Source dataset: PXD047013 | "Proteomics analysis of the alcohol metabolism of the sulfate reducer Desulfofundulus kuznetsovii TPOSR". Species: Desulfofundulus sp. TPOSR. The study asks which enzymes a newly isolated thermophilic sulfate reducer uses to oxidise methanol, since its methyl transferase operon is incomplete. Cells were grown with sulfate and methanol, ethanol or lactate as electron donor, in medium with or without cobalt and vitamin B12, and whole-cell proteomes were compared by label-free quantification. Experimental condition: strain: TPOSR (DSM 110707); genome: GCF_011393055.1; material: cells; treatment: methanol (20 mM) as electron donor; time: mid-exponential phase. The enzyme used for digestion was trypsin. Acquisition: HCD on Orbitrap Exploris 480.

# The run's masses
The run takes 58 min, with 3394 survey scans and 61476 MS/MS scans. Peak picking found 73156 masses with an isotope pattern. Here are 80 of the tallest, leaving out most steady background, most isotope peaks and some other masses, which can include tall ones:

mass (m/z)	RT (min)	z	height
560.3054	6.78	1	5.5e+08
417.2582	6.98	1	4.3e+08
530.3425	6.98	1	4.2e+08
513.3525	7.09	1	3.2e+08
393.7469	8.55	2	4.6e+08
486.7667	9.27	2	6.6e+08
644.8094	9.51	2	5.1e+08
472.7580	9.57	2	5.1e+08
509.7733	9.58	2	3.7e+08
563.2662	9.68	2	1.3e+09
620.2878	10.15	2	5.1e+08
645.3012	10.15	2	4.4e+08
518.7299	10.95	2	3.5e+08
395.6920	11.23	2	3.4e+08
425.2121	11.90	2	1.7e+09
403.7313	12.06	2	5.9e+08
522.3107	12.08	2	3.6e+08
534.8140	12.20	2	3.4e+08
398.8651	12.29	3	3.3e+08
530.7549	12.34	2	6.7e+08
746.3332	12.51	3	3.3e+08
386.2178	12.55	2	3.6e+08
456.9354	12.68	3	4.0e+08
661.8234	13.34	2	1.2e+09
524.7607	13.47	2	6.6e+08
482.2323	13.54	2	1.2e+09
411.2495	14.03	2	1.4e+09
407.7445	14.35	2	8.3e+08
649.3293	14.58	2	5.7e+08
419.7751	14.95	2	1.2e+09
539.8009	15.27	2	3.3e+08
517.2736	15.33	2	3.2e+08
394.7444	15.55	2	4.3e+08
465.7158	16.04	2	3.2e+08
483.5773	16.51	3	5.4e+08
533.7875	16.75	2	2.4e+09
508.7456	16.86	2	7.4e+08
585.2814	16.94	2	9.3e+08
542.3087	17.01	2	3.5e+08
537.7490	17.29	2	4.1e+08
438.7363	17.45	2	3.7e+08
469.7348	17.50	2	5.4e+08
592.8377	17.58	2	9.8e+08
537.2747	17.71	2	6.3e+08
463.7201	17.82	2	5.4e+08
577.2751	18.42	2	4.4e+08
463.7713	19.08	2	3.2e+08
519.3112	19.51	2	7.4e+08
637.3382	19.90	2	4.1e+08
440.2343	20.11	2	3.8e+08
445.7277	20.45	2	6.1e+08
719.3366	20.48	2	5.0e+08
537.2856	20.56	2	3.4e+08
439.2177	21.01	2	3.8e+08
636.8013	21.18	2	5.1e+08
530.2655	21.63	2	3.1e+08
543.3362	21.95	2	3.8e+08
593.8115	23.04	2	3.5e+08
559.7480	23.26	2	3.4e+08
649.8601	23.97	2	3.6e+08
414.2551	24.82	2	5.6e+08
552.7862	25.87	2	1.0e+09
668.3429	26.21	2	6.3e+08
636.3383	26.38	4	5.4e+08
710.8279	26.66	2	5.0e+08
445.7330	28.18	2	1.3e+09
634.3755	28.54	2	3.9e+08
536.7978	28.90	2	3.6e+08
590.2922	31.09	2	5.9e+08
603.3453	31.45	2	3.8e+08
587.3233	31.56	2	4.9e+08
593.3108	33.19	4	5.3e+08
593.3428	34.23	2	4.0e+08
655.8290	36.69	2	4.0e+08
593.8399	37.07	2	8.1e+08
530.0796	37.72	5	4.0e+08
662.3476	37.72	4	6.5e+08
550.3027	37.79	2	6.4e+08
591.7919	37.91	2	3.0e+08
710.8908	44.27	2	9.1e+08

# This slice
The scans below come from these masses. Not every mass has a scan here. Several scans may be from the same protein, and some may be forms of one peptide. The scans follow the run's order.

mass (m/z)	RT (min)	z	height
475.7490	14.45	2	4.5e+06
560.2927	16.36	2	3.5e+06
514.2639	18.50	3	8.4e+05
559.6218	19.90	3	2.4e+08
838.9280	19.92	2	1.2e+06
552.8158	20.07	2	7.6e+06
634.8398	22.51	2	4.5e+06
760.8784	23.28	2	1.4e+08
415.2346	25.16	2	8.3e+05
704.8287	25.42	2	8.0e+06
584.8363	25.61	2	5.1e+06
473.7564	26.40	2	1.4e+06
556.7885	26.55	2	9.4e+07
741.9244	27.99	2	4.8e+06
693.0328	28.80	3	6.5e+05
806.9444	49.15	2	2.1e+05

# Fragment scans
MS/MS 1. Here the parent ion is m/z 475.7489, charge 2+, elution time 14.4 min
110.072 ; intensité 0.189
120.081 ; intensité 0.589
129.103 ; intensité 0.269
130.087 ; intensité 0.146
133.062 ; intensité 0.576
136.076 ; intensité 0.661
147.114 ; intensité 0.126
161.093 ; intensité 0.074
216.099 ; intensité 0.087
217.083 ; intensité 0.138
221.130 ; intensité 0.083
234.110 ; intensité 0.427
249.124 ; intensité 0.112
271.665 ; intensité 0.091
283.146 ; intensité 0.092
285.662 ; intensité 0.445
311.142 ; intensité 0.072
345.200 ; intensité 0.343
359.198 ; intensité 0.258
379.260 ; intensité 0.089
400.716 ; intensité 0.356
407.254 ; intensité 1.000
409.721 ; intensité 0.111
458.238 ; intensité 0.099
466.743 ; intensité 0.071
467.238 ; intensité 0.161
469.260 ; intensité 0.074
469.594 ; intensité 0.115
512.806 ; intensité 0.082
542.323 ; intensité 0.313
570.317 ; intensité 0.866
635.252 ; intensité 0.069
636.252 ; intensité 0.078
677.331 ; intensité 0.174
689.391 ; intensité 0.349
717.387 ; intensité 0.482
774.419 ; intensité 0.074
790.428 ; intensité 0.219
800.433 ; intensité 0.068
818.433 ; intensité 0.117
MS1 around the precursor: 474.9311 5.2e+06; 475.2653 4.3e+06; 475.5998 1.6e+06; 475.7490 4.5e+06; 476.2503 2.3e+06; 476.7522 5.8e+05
Proposed peptides: {"RIHYFTN": "fairly confident"}
Annotated peaks: 133.062 (y1+), 234.110 (y2+), 407.254 (b3+), 570.317 (b4+), 285.662 (b4++), 717.387 (b5+), 359.198 (b5++), 818.433 (b6+), 409.721 (b6++), 216.099 (y2-H2O+), 217.083 (y2-NH3+), 400.716 (b6-H2O++), 379.260 (a3+), 542.323 (a4+), 689.391 (a5+), 466.743 (precursor-H2O++), 467.238 (precursor-NH3++), 221.130 (int(FT-CO)), 249.124 (int(FT)), 283.146 (int(YF-CO)), 311.142 (int(YF)), 110.072 (immonium H), 120.081 (immonium F), 136.076 (immonium Y)

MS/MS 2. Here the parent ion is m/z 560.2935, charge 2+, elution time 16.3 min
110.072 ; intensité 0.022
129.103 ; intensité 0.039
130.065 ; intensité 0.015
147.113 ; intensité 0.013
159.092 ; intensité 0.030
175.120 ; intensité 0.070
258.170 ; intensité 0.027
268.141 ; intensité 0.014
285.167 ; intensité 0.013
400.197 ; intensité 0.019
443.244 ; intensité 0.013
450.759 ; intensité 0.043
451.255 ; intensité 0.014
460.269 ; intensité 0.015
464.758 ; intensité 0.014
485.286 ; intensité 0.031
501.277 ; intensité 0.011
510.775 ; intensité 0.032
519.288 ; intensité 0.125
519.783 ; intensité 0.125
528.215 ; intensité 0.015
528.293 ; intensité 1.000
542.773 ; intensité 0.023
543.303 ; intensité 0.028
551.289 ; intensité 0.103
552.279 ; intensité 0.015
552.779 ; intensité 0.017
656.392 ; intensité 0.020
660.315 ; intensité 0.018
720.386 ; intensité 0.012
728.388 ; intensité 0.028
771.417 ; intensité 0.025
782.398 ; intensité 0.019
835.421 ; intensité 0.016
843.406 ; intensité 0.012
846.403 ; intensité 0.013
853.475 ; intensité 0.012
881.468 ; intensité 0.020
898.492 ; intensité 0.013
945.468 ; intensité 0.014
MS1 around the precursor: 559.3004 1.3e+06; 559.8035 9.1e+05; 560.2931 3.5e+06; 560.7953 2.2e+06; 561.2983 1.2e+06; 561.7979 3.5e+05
Proposed peptides: {"QRDIM[+15.9949]WVR": "leaning"}
Annotated peaks: 175.120 (y1+), 460.269 (y3+), 720.386 (y5+), 835.421 (y6+), 285.167 (b2+), 400.197 (b3+), 660.315 (b5+), 846.403 (b6+), 945.468 (b7+), 443.244 (y3-NH3+), 543.303 (y4-CH4SO+), 656.392 (y5-CH4SO+), 771.417 (y6-CH4SO+), 268.141 (b2-NH3+), 782.398 (b6-CH4SO+), 881.468 (b7-CH4SO+), 528.293 (precursor-CH4SO++), 551.289 (precursor-H2O++), 159.092 (immonium W)

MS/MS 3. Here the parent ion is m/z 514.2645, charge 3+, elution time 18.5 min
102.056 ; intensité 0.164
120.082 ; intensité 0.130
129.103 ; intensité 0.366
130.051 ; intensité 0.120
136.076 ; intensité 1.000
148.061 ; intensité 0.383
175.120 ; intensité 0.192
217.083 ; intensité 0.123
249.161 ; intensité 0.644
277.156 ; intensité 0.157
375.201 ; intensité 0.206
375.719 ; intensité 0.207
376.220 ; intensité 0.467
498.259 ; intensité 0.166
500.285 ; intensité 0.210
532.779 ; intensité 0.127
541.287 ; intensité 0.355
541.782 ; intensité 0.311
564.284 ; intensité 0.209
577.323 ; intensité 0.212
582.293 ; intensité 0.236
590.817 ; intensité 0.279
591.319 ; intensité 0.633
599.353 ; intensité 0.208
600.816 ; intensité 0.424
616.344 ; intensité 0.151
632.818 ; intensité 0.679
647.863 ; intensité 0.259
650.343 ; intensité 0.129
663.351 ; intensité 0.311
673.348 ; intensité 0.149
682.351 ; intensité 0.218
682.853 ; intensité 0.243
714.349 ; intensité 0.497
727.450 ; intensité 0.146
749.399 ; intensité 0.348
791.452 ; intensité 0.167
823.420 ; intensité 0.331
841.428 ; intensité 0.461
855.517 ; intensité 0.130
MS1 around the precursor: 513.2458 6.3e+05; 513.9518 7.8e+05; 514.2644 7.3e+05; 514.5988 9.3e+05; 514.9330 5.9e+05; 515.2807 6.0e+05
Proposed peptides: {"IYTDEQKVLEM[+15.9949]R": "confident"}
Annotated peaks: 175.120 (y1+), 564.284 (y4+), 663.351 (y5+), 791.452 (y6+), 582.293 (y9++), 632.818 (y10++), 714.349 (y11++), 277.156 (b2+), 500.285 (y4-CH4SO+), 599.353 (y5-CH4SO+), 727.450 (y6-CH4SO+), 600.816 (y10-CH4SO++), 682.351 (y11-CH4SO++), 249.161 (a2+), 102.056 (immonium E), 136.076 (immonium Y), 682.853 (y11-CH4SO++ isotope)

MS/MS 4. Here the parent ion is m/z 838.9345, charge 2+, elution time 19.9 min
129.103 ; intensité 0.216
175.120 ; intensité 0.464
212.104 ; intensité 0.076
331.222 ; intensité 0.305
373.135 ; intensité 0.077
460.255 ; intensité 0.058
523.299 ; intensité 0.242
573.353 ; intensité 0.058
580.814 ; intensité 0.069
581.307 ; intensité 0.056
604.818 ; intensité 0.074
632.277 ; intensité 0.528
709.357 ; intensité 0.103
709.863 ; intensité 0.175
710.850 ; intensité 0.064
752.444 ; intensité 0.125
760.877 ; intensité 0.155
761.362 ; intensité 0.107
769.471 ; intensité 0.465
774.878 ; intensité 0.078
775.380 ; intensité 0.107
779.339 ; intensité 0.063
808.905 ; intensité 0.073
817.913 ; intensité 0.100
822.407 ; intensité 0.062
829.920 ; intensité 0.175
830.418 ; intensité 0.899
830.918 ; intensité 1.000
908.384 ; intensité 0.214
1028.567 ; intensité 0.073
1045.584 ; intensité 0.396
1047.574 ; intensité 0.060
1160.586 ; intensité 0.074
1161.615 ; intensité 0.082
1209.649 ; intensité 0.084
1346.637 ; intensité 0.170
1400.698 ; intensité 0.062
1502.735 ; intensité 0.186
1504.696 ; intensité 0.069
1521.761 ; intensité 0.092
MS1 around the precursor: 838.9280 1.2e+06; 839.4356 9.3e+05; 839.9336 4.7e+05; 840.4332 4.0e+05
Proposed peptides: {"KMQEDFEPVLERR": "confident"}
Annotated peaks: 175.120 (y1+), 331.222 (y2+), 460.255 (y3+), 573.353 (y4+), 769.471 (y6+), 1045.584 (y8+), 523.299 (y8++), 1160.586 (y9+), 580.814 (y9++), 709.357 (y11++), 774.878 (y12++), 632.277 (b5+), 779.339 (b6+), 908.384 (b7+), 1346.637 (b11+), 1502.735 (b12+), 752.444 (y6-NH3+), 1028.567 (y8-NH3+), 1400.698 (y11-NH3+), 829.920 (precursor-H2O++), 830.418 (precursor-NH3++), 373.135 (int(QED)), 709.863 (y11++ isotope), 775.380 (y12++ isotope), 830.918 (precursor-NH3++ isotope)

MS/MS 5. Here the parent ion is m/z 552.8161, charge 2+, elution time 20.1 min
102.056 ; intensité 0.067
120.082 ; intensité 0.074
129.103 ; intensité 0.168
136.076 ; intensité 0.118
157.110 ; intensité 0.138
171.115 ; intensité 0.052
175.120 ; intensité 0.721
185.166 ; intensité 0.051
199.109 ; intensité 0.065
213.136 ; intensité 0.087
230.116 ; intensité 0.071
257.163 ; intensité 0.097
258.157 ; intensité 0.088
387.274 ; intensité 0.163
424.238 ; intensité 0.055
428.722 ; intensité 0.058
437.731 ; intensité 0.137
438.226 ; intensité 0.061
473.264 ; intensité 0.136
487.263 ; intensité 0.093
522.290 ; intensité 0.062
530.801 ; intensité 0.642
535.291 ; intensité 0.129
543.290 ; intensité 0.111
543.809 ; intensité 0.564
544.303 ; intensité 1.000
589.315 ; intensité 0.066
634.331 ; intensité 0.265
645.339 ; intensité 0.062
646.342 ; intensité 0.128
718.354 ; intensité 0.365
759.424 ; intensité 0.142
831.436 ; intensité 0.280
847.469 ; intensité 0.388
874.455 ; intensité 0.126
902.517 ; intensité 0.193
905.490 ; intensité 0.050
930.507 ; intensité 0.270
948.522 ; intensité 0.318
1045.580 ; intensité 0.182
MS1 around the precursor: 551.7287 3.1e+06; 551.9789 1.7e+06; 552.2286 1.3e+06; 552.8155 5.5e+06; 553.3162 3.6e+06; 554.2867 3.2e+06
Proposed peptides: {"RTPSFELVR": "confident"}
Annotated peaks: 175.120 (y1+), 387.274 (y3+), 847.469 (y7+), 424.238 (y7++), 948.522 (y8+), 258.157 (b2+), 589.315 (b5+), 718.354 (b6+), 831.436 (b7+), 930.507 (b8+), 157.110 (y1-H2O+), 257.163 (y2-NH3+), 902.517 (a8+), 543.809 (precursor-H2O++), 544.303 (precursor-NH3++), 171.115 (int(TP-CO)), 199.109 (int(TP)), 102.056 (immonium E), 120.082 (immonium F)

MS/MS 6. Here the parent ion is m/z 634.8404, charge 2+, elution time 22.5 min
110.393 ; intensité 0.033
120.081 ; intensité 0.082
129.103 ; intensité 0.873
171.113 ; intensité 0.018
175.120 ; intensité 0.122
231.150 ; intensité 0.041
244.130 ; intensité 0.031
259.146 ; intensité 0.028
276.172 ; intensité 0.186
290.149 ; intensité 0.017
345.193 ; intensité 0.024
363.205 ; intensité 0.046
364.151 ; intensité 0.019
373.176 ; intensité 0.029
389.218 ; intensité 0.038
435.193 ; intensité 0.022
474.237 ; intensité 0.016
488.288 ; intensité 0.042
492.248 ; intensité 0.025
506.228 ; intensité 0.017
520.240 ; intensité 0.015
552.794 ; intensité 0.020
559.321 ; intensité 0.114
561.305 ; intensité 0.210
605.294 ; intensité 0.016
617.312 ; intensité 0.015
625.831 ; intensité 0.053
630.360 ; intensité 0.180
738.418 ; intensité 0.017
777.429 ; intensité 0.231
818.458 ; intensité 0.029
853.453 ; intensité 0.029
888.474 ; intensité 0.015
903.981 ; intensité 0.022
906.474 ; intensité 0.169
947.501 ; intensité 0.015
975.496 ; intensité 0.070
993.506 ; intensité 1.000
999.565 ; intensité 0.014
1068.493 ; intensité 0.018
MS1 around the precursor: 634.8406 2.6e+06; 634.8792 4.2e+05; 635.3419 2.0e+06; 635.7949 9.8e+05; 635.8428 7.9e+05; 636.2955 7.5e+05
Proposed peptides: {"FKSEFAAVVDR": "confident"}
Annotated peaks: 175.120 (y1+), 290.149 (y2+), 389.218 (y3+), 488.288 (y4+), 559.321 (y5+), 630.360 (y6+), 777.429 (y7+), 906.474 (y8+), 993.506 (y9+), 561.305 (y10++), 276.172 (b2+), 363.205 (b3+), 492.248 (b4+), 975.496 (y9-H2O+), 552.794 (y10-NH3++), 259.146 (b2-NH3+), 345.193 (b3-H2O+), 474.237 (b4-H2O+), 625.831 (precursor-H2O++), 171.113 (int(AV)), 364.151 (int(SEF)), 435.193 (int(SEFA)), 120.081 (immonium F)

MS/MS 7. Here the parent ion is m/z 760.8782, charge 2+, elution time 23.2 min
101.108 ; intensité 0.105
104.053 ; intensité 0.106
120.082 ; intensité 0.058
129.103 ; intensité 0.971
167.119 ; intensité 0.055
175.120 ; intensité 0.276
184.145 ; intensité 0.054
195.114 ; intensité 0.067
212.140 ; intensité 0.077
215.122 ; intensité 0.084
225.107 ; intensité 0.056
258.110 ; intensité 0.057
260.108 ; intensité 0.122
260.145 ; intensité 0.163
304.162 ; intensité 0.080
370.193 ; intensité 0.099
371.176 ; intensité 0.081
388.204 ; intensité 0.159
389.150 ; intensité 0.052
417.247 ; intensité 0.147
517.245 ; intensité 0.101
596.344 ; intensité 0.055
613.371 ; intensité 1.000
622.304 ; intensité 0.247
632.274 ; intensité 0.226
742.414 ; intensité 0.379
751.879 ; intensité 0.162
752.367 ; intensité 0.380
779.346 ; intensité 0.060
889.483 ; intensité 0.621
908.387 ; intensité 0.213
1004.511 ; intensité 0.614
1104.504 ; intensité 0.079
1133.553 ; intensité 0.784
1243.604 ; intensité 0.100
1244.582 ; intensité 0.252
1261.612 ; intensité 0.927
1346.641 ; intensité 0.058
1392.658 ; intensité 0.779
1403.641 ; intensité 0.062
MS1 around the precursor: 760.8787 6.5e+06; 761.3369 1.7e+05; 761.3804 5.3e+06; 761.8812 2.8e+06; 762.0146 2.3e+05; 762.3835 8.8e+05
Relative to scan 4, this peptide measures about 156.11 Da lighter. Shared peaks include scan 4's b5+, b6+, b7+, b11+ and y1+. Shifted by that mass: scan 4's y4+ to 417.247 (y3+ here), y6+ to 613.371 (y5+ here), y8+ to 889.483 (y7+ here).
Proposed peptides: {"KMQEDFEPVLER": "confident"}
Annotated peaks: 175.120 (y1+), 304.162 (y2+), 417.247 (y3+), 613.371 (y5+), 742.414 (y6+), 889.483 (y7+), 1004.511 (y8+), 1133.553 (y9+), 1261.612 (y10+), 1392.658 (y11+), 260.145 (b2+), 388.204 (b3+), 517.245 (b4+), 632.274 (b5+), 779.346 (b6+), 908.387 (b7+), 1104.504 (b9+), 1346.641 (b11+), 596.344 (y5-NH3+), 1243.604 (y10-H2O+), 1244.582 (y10-NH3+), 622.304 (y10-H2O++), 370.193 (b3-H2O+), 371.176 (b3-NH3+), 101.108 (a1+), 751.879 (precursor-H2O++), 752.367 (precursor-NH3++), 258.110 (int(QE)), 260.108 (int(MQ)), 389.150 (int(MQE)), 104.053 (immonium M), 120.082 (immonium F)

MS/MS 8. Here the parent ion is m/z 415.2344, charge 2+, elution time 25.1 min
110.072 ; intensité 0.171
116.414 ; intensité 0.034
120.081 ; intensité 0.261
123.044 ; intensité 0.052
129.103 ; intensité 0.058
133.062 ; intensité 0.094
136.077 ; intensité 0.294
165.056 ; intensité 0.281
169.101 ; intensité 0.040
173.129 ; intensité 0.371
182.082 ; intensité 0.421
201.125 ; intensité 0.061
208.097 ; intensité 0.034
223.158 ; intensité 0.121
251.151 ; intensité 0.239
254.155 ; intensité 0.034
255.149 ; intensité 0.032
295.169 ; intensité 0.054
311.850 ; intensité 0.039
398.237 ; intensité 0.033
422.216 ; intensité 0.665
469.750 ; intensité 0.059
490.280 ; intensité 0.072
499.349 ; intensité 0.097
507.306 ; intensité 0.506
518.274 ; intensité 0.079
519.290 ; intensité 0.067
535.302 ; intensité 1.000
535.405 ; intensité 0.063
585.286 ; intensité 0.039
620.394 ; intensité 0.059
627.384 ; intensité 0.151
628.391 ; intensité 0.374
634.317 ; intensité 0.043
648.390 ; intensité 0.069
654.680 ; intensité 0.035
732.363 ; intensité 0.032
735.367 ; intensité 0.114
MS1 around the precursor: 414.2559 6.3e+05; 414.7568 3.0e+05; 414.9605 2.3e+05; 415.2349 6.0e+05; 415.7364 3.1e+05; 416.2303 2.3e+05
Proposed peptides: {"HLGNILY": "fairly confident"}
Annotated peaks: 182.082 (y1+), 295.169 (y2+), 251.151 (b2+), 422.216 (b4+), 535.302 (b5+), 648.390 (b6+), 518.274 (b5-NH3+), 223.158 (a2+), 507.306 (a5+), 620.394 (a6+), 110.072 (immonium H), 136.077 (immonium Y)

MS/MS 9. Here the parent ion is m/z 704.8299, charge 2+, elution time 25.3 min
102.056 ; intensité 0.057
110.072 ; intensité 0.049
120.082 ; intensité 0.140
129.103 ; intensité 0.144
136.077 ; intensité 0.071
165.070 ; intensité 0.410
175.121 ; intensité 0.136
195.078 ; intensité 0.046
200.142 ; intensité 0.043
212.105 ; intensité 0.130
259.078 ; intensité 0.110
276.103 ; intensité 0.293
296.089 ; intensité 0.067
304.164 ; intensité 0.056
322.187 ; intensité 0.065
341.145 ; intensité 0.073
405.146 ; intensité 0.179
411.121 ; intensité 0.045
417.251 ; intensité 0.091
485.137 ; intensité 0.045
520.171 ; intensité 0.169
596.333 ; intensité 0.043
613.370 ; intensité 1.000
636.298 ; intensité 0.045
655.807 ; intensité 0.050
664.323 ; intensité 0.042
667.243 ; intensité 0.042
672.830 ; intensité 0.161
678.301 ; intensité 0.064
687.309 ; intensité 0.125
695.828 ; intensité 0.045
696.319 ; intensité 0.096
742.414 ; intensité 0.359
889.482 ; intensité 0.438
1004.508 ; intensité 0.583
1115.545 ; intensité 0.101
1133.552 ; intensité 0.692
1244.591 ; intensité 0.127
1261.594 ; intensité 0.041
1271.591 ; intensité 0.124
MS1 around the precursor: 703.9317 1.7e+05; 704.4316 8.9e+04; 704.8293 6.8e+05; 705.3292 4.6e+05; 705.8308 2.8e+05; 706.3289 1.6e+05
Compared with scan 7, the neutral mass is about 112.10 Da lighter. Recurring here: that scan's y1+, y2+, y3+, y5+, y6+, y7+, y8+ and y9+. Shifted by that mass: that scan's b3+ to 276.103 (b2+ here), b4+ to 405.146 (b3+ here), b5+ to 520.171 (b4+ here), b6+ to 667.243 (b5+ here).
Proposed peptides: {"M[+15.9949]QEDFEPVLER": "confident"}
Annotated peaks: 175.121 (y1+), 304.164 (y2+), 417.251 (y3+), 613.370 (y5+), 742.414 (y6+), 889.482 (y7+), 1004.508 (y8+), 1133.552 (y9+), 276.103 (b2+), 405.146 (b3+), 520.171 (b4+), 667.243 (b5+), 1115.545 (y9-H2O+), 1244.591 (y10-NH3+), 212.105 (b2-CH4SO+), 259.078 (b2-NH3+), 341.145 (b3-CH4SO+), 672.830 (precursor-CH4SO++), 695.828 (precursor-H2O++), 696.319 (precursor-NH3++), 102.056 (immonium E), 120.082 (immonium F)

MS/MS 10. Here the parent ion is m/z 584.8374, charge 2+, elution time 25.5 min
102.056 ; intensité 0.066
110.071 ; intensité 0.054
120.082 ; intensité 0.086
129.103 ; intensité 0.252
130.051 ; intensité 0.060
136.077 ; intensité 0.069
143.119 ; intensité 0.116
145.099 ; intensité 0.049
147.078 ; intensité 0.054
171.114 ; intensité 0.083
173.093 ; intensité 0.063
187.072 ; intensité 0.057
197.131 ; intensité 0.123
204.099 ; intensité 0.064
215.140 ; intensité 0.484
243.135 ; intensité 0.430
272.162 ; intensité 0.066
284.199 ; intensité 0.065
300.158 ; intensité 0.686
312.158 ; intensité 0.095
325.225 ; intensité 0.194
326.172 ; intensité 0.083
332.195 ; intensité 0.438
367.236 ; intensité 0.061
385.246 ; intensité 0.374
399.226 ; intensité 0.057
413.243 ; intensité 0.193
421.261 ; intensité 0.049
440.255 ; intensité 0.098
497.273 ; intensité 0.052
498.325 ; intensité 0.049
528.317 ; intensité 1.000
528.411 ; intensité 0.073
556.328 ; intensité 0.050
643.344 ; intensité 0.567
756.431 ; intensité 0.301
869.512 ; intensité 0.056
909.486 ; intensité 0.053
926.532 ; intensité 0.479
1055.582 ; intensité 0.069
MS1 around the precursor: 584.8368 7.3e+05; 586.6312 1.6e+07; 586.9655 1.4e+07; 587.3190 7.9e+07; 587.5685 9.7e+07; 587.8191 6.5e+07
Proposed peptides: {"LEGLIDPVKGQ": "confident"}
Annotated peaks: 147.078 (y1+), 204.099 (y2+), 332.195 (y3+), 528.317 (y5+), 643.344 (y6+), 756.431 (y7+), 869.512 (y8+), 926.532 (y9+), 1055.582 (y10+), 243.135 (b2+), 300.158 (b3+), 413.243 (b4+), 130.051 (y1-NH3+), 187.072 (y2-NH3+), 215.140 (a2+), 272.162 (a3+), 385.246 (a4+), 143.119 (int(GL-CO)), 171.114 (int(GL)), 197.131 (int(PV)), 284.199 (int(GLI)), 312.158 (int(DPV)), 325.225 (int(PVK)), 326.172 (int(IDP)), 399.226 (int(GLID)), 440.255 (int(DPVK)), 102.056 (immonium E)

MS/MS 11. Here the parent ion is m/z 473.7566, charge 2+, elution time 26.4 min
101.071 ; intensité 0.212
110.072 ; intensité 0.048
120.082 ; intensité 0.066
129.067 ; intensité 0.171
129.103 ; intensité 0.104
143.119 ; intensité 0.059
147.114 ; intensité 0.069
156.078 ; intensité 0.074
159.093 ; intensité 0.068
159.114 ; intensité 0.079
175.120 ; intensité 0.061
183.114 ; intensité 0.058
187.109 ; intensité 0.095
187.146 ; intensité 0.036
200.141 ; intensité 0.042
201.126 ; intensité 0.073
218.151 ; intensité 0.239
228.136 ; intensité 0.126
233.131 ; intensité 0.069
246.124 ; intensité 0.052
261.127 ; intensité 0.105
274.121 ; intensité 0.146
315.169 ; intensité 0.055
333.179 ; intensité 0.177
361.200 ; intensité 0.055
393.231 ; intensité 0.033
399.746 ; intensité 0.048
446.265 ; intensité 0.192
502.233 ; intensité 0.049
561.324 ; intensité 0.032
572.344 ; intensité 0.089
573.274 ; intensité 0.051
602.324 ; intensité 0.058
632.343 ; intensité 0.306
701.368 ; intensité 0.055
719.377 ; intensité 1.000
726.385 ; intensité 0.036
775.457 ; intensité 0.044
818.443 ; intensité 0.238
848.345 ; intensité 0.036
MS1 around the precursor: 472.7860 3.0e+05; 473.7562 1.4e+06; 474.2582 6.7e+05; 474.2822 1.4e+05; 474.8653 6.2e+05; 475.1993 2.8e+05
Proposed peptides: {"GAVSWLDAK": "confident"}
Annotated peaks: 147.114 (y1+), 218.151 (y2+), 333.179 (y3+), 446.265 (y4+), 632.343 (y5+), 719.377 (y6+), 818.443 (y7+), 129.067 (b2+), 228.136 (b3+), 315.169 (b4+), 129.103 (y1-H2O+), 201.126 (y2-NH3+), 701.368 (y6-H2O+), 101.071 (a2+), 200.141 (a3+), 159.114 (int(VS-CO)), 187.109 (int(VS)), 246.124 (int(SW-CO)), 274.121 (int(SW)), 502.233 (int(SWLD)), 159.093 (immonium W)

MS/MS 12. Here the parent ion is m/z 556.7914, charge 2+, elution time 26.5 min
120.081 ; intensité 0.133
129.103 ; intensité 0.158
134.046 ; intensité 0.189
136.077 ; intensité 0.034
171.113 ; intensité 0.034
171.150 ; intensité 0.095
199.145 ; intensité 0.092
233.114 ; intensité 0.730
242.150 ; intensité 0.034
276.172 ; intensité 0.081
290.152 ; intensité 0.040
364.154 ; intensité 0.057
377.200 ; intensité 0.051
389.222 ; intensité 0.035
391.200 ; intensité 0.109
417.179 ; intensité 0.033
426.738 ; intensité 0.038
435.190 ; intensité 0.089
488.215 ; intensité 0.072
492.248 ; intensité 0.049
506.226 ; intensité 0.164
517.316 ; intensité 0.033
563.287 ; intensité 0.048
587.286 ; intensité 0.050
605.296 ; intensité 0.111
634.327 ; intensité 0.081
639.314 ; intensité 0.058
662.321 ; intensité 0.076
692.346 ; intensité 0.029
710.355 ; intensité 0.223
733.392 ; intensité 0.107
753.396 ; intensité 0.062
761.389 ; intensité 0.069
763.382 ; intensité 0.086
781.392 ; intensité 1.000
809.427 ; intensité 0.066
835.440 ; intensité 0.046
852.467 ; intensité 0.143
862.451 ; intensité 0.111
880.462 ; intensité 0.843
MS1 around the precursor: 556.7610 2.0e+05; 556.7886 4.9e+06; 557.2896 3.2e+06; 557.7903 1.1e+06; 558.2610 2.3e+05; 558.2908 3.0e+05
Compared with scan 6, this peptide measures about 156.10 Da lighter. Recurring here: that scan's b2+ and b4+. Shifted by that mass: that scan's y2+ to 134.046 (y1+ here), y3+ to 233.114 (y2+ here).
Proposed peptides: {"FKSEFAAVVD": "fairly confident"}
Annotated peaks: 134.046 (y1+), 233.114 (y2+), 276.172 (b2+), 492.248 (b4+), 639.314 (b5+), 710.355 (b6+), 781.392 (b7+), 391.200 (b7++), 880.462 (b8+), 692.346 (b6-H2O+), 763.382 (b7-H2O+), 862.451 (b8-H2O+), 753.396 (a7+), 852.467 (a8+), 171.113 (int(AV)), 171.150 (int(VV-CO)), 199.145 (int(VV)), 242.150 (int(AAV)), 290.152 (int(FAA)), 364.154 (int(SEF)), 389.222 (int(FAAV)), 435.190 (int(SEFA)), 120.081 (immonium F)

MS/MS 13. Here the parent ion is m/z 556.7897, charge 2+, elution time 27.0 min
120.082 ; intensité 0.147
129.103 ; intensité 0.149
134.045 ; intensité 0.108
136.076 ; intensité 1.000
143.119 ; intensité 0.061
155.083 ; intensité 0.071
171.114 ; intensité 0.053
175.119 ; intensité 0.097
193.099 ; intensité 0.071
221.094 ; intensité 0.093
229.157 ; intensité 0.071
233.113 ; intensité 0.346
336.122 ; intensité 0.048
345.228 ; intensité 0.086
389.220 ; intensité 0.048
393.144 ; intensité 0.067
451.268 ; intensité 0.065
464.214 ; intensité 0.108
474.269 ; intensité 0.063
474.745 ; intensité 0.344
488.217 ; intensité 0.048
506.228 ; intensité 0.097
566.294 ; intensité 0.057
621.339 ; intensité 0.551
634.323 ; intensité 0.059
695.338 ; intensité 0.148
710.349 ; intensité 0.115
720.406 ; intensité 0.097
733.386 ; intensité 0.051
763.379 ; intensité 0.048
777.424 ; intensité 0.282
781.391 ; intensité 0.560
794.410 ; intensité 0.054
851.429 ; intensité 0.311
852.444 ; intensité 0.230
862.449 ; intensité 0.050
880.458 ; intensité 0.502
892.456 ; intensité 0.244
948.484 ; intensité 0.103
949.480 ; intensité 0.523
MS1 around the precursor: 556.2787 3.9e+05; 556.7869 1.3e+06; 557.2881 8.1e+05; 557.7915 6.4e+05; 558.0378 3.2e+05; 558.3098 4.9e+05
The same precursor as scan 12. The peaks in common include scan 12's b6+, b7+, b8+, y1+ and y2+.
Proposed peptides: {"FKSEFAAVVD": "leaning"}
Annotated peaks: 134.045 (y1+), 233.113 (y2+), 710.349 (b6+), 781.391 (b7+), 880.458 (b8+), 474.745 (y9-NH3++), 763.379 (b7-H2O+), 862.449 (b8-H2O+), 389.220 (int(FAAV)), 120.082 (immonium F)

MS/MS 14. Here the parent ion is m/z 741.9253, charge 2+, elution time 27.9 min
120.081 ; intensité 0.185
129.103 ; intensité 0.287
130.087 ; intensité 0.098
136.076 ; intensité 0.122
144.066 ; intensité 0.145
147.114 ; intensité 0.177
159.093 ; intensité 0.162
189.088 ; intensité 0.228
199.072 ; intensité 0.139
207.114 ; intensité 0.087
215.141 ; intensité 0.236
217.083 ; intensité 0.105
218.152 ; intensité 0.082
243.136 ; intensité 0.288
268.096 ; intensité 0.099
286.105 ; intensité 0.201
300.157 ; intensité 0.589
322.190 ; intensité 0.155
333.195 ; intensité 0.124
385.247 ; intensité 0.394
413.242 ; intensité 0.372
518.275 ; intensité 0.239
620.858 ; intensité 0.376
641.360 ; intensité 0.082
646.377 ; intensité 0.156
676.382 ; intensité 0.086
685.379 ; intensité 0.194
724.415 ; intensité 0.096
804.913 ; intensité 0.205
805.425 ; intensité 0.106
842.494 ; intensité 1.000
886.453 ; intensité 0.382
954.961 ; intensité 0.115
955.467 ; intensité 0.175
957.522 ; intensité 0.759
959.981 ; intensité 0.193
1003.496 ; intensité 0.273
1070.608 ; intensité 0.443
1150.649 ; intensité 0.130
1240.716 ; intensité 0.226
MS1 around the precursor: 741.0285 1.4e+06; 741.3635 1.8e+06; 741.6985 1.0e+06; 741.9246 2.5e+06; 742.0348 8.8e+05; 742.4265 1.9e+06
Compared with scan 10, the neutral mass is about 314.18 Da heavier. Recurring here: scan 10's b2+, b3+ and b4+. Moved by the same mass: scan 10's y2+ to 518.275 (y4+ here), y3+ to 646.377 (y5+ here), y5+ to 842.494 (y7+ here), y6+ to 957.522 (y8+ here), y7+ to 1070.608 (y9+ here).
Proposed peptides: {"LEGLIDPVKGQWK": "confident"}
Annotated peaks: 147.114 (y1+), 333.195 (y2+), 518.275 (y4+), 646.377 (y5+), 842.494 (y7+), 957.522 (y8+), 1070.608 (y9+), 1240.716 (y11+), 620.858 (y11++), 685.379 (y12++), 243.136 (b2+), 300.157 (b3+), 413.242 (b4+), 641.360 (b6+), 1150.649 (b11+), 129.103 (y1-H2O+), 130.087 (y1-NH3+), 676.382 (y12-H2O++), 215.141 (a2+), 385.247 (a4+), 159.093 (immonium W)

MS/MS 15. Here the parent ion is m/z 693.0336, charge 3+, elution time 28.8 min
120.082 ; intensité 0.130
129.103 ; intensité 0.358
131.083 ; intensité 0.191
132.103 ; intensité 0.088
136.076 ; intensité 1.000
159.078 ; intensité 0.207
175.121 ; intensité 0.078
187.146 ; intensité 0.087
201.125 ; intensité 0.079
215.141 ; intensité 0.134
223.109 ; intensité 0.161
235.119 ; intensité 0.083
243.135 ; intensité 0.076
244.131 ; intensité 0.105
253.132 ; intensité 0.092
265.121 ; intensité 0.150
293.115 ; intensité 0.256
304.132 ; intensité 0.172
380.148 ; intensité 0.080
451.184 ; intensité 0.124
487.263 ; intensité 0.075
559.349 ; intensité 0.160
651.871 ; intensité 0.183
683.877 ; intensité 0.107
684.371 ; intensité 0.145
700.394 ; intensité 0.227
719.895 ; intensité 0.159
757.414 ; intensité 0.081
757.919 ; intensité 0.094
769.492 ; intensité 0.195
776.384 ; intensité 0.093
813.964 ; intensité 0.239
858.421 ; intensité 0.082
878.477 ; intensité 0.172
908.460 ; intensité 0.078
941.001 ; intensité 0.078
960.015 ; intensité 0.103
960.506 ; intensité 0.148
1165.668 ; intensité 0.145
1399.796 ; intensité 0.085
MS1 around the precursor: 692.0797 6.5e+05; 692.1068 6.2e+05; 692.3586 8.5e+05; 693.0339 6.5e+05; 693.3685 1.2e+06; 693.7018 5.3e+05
Proposed peptides: {"ASYEINPHGPNQPIKLEGL": "confident"}
Annotated peaks: 132.103 (y1+), 559.349 (y5+), 769.492 (y7+), 1165.668 (y11+), 651.871 (y12++), 1399.796 (y13+), 700.394 (y13++), 757.414 (y14++), 813.964 (y15++), 878.477 (y16++), 960.015 (y17++), 159.078 (b2+), 451.184 (b4+), 304.132 (b3-H2O+), 131.083 (a2+), 215.141 (int(EI-CO)), 235.119 (int(PH)), 243.135 (int(EI)), 265.121 (int(YE-CO)), 293.115 (int(YE)), 380.148 (int(SYE)), 136.076 (immonium Y), 757.919 (y14++ isotope)

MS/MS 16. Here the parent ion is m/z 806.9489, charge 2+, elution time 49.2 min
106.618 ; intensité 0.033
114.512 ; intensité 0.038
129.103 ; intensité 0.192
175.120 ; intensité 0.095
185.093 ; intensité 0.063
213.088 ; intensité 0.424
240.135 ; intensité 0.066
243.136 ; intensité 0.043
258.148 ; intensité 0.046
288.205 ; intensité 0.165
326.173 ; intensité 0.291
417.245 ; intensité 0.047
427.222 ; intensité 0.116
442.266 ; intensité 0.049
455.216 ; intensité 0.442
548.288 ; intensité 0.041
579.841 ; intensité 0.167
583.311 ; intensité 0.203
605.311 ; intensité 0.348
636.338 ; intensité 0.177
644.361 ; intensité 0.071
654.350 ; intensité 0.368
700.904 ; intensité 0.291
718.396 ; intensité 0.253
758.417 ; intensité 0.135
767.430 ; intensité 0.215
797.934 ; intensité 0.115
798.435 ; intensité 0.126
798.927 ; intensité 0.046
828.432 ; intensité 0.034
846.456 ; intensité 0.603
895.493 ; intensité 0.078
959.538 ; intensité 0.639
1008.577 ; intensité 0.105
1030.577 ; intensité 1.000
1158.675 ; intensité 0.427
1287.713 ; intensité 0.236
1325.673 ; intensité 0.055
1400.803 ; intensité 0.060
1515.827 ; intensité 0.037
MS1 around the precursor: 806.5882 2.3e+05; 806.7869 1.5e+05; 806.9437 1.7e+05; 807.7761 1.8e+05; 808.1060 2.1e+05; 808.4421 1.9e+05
Proposed peptides: {"PDLEKAIQLGMELR": "confident"}
Annotated peaks: 175.120 (y1+), 288.205 (y2+), 417.245 (y3+), 548.288 (y4+), 605.311 (y5+), 718.396 (y6+), 846.456 (y7+), 959.538 (y8+), 1030.577 (y9+), 1158.675 (y10+), 579.841 (y10++), 1287.713 (y11+), 644.361 (y11++), 1400.803 (y12+), 700.904 (y12++), 1515.827 (y13+), 758.417 (y13++), 213.088 (b2+), 326.173 (b3+), 455.216 (b4+), 583.311 (b5+), 654.350 (b6+), 767.430 (b7+), 895.493 (b8+), 1008.577 (b9+), 1325.673 (b12+), 636.338 (b6-H2O+), 185.093 (a2+), 427.222 (a4+), 797.934 (precursor-H2O++), 798.435 (precursor-NH3++), 240.135 (int(EK-H2O)), 243.136 (int(LE)), 258.148 (int(EK)), 442.266 (int(LEKA))

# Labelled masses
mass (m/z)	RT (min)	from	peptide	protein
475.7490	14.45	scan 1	RIHYFTN	CO-methylating acetyl-CoA synthase (A0A1M6DN89)
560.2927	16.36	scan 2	QRDIM[+15.9949]WVR (uncertain)	CO-methylating acetyl-CoA synthase (A0A1M6DN89), if the peptide is right
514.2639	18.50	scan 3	IYTDEQKVLEM[+15.9949]R	CO-methylating acetyl-CoA synthase (A0A1M6DN89)
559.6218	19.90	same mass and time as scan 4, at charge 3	KMQEDFEPVLERR	CO-methylating acetyl-CoA synthase (A0A1M6DN89)
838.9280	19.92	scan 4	KMQEDFEPVLERR	CO-methylating acetyl-CoA synthase (A0A1M6DN89)
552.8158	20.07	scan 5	RTPSFELVR	CO-methylating acetyl-CoA synthase (A0A1M6DN89)
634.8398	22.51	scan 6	FKSEFAAVVDR	CO-methylating acetyl-CoA synthase (A0A1M6DN89)
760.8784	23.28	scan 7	KMQEDFEPVLER	CO-methylating acetyl-CoA synthase (A0A1M6DN89)
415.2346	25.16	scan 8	HLGNILY	CO-methylating acetyl-CoA synthase (A0A1M6DN89)
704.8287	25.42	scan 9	M[+15.9949]QEDFEPVLER	CO-methylating acetyl-CoA synthase (A0A1M6DN89)
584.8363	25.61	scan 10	LEGLIDPVKGQ	CO-methylating acetyl-CoA synthase (A0A1M6DN89)
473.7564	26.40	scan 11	GAVSWLDAK	CO-methylating acetyl-CoA synthase (A0A1M6DN89)
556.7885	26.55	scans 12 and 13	FKSEFAAVVD	CO-methylating acetyl-CoA synthase (A0A1M6DN89)
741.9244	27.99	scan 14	LEGLIDPVKGQWK	CO-methylating acetyl-CoA synthase (A0A1M6DN89)
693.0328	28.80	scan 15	ASYEINPHGPNQPIKLEGL	CO-methylating acetyl-CoA synthase (A0A1M6DN89)
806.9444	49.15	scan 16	PDLEKAIQLGMELR	CO-methylating acetyl-CoA synthase (A0A1M6DN89)

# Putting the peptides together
- Scans 1, 3, 4, 5, 6, 7, 8, 9, 10, 11, 12, 14, 15 and 16: 14 peptides of CO-methylating acetyl-CoA synthase (SAMN02745219_00980, A0A1M6DN89, Desulfofundulus thermosubterraneus). These scans cover residues 299-312, 349-357, 397-415, 446-452, 455-465, 470-481 and 532-568 of its 732 residues. Scans 2 and 13 may belong here too.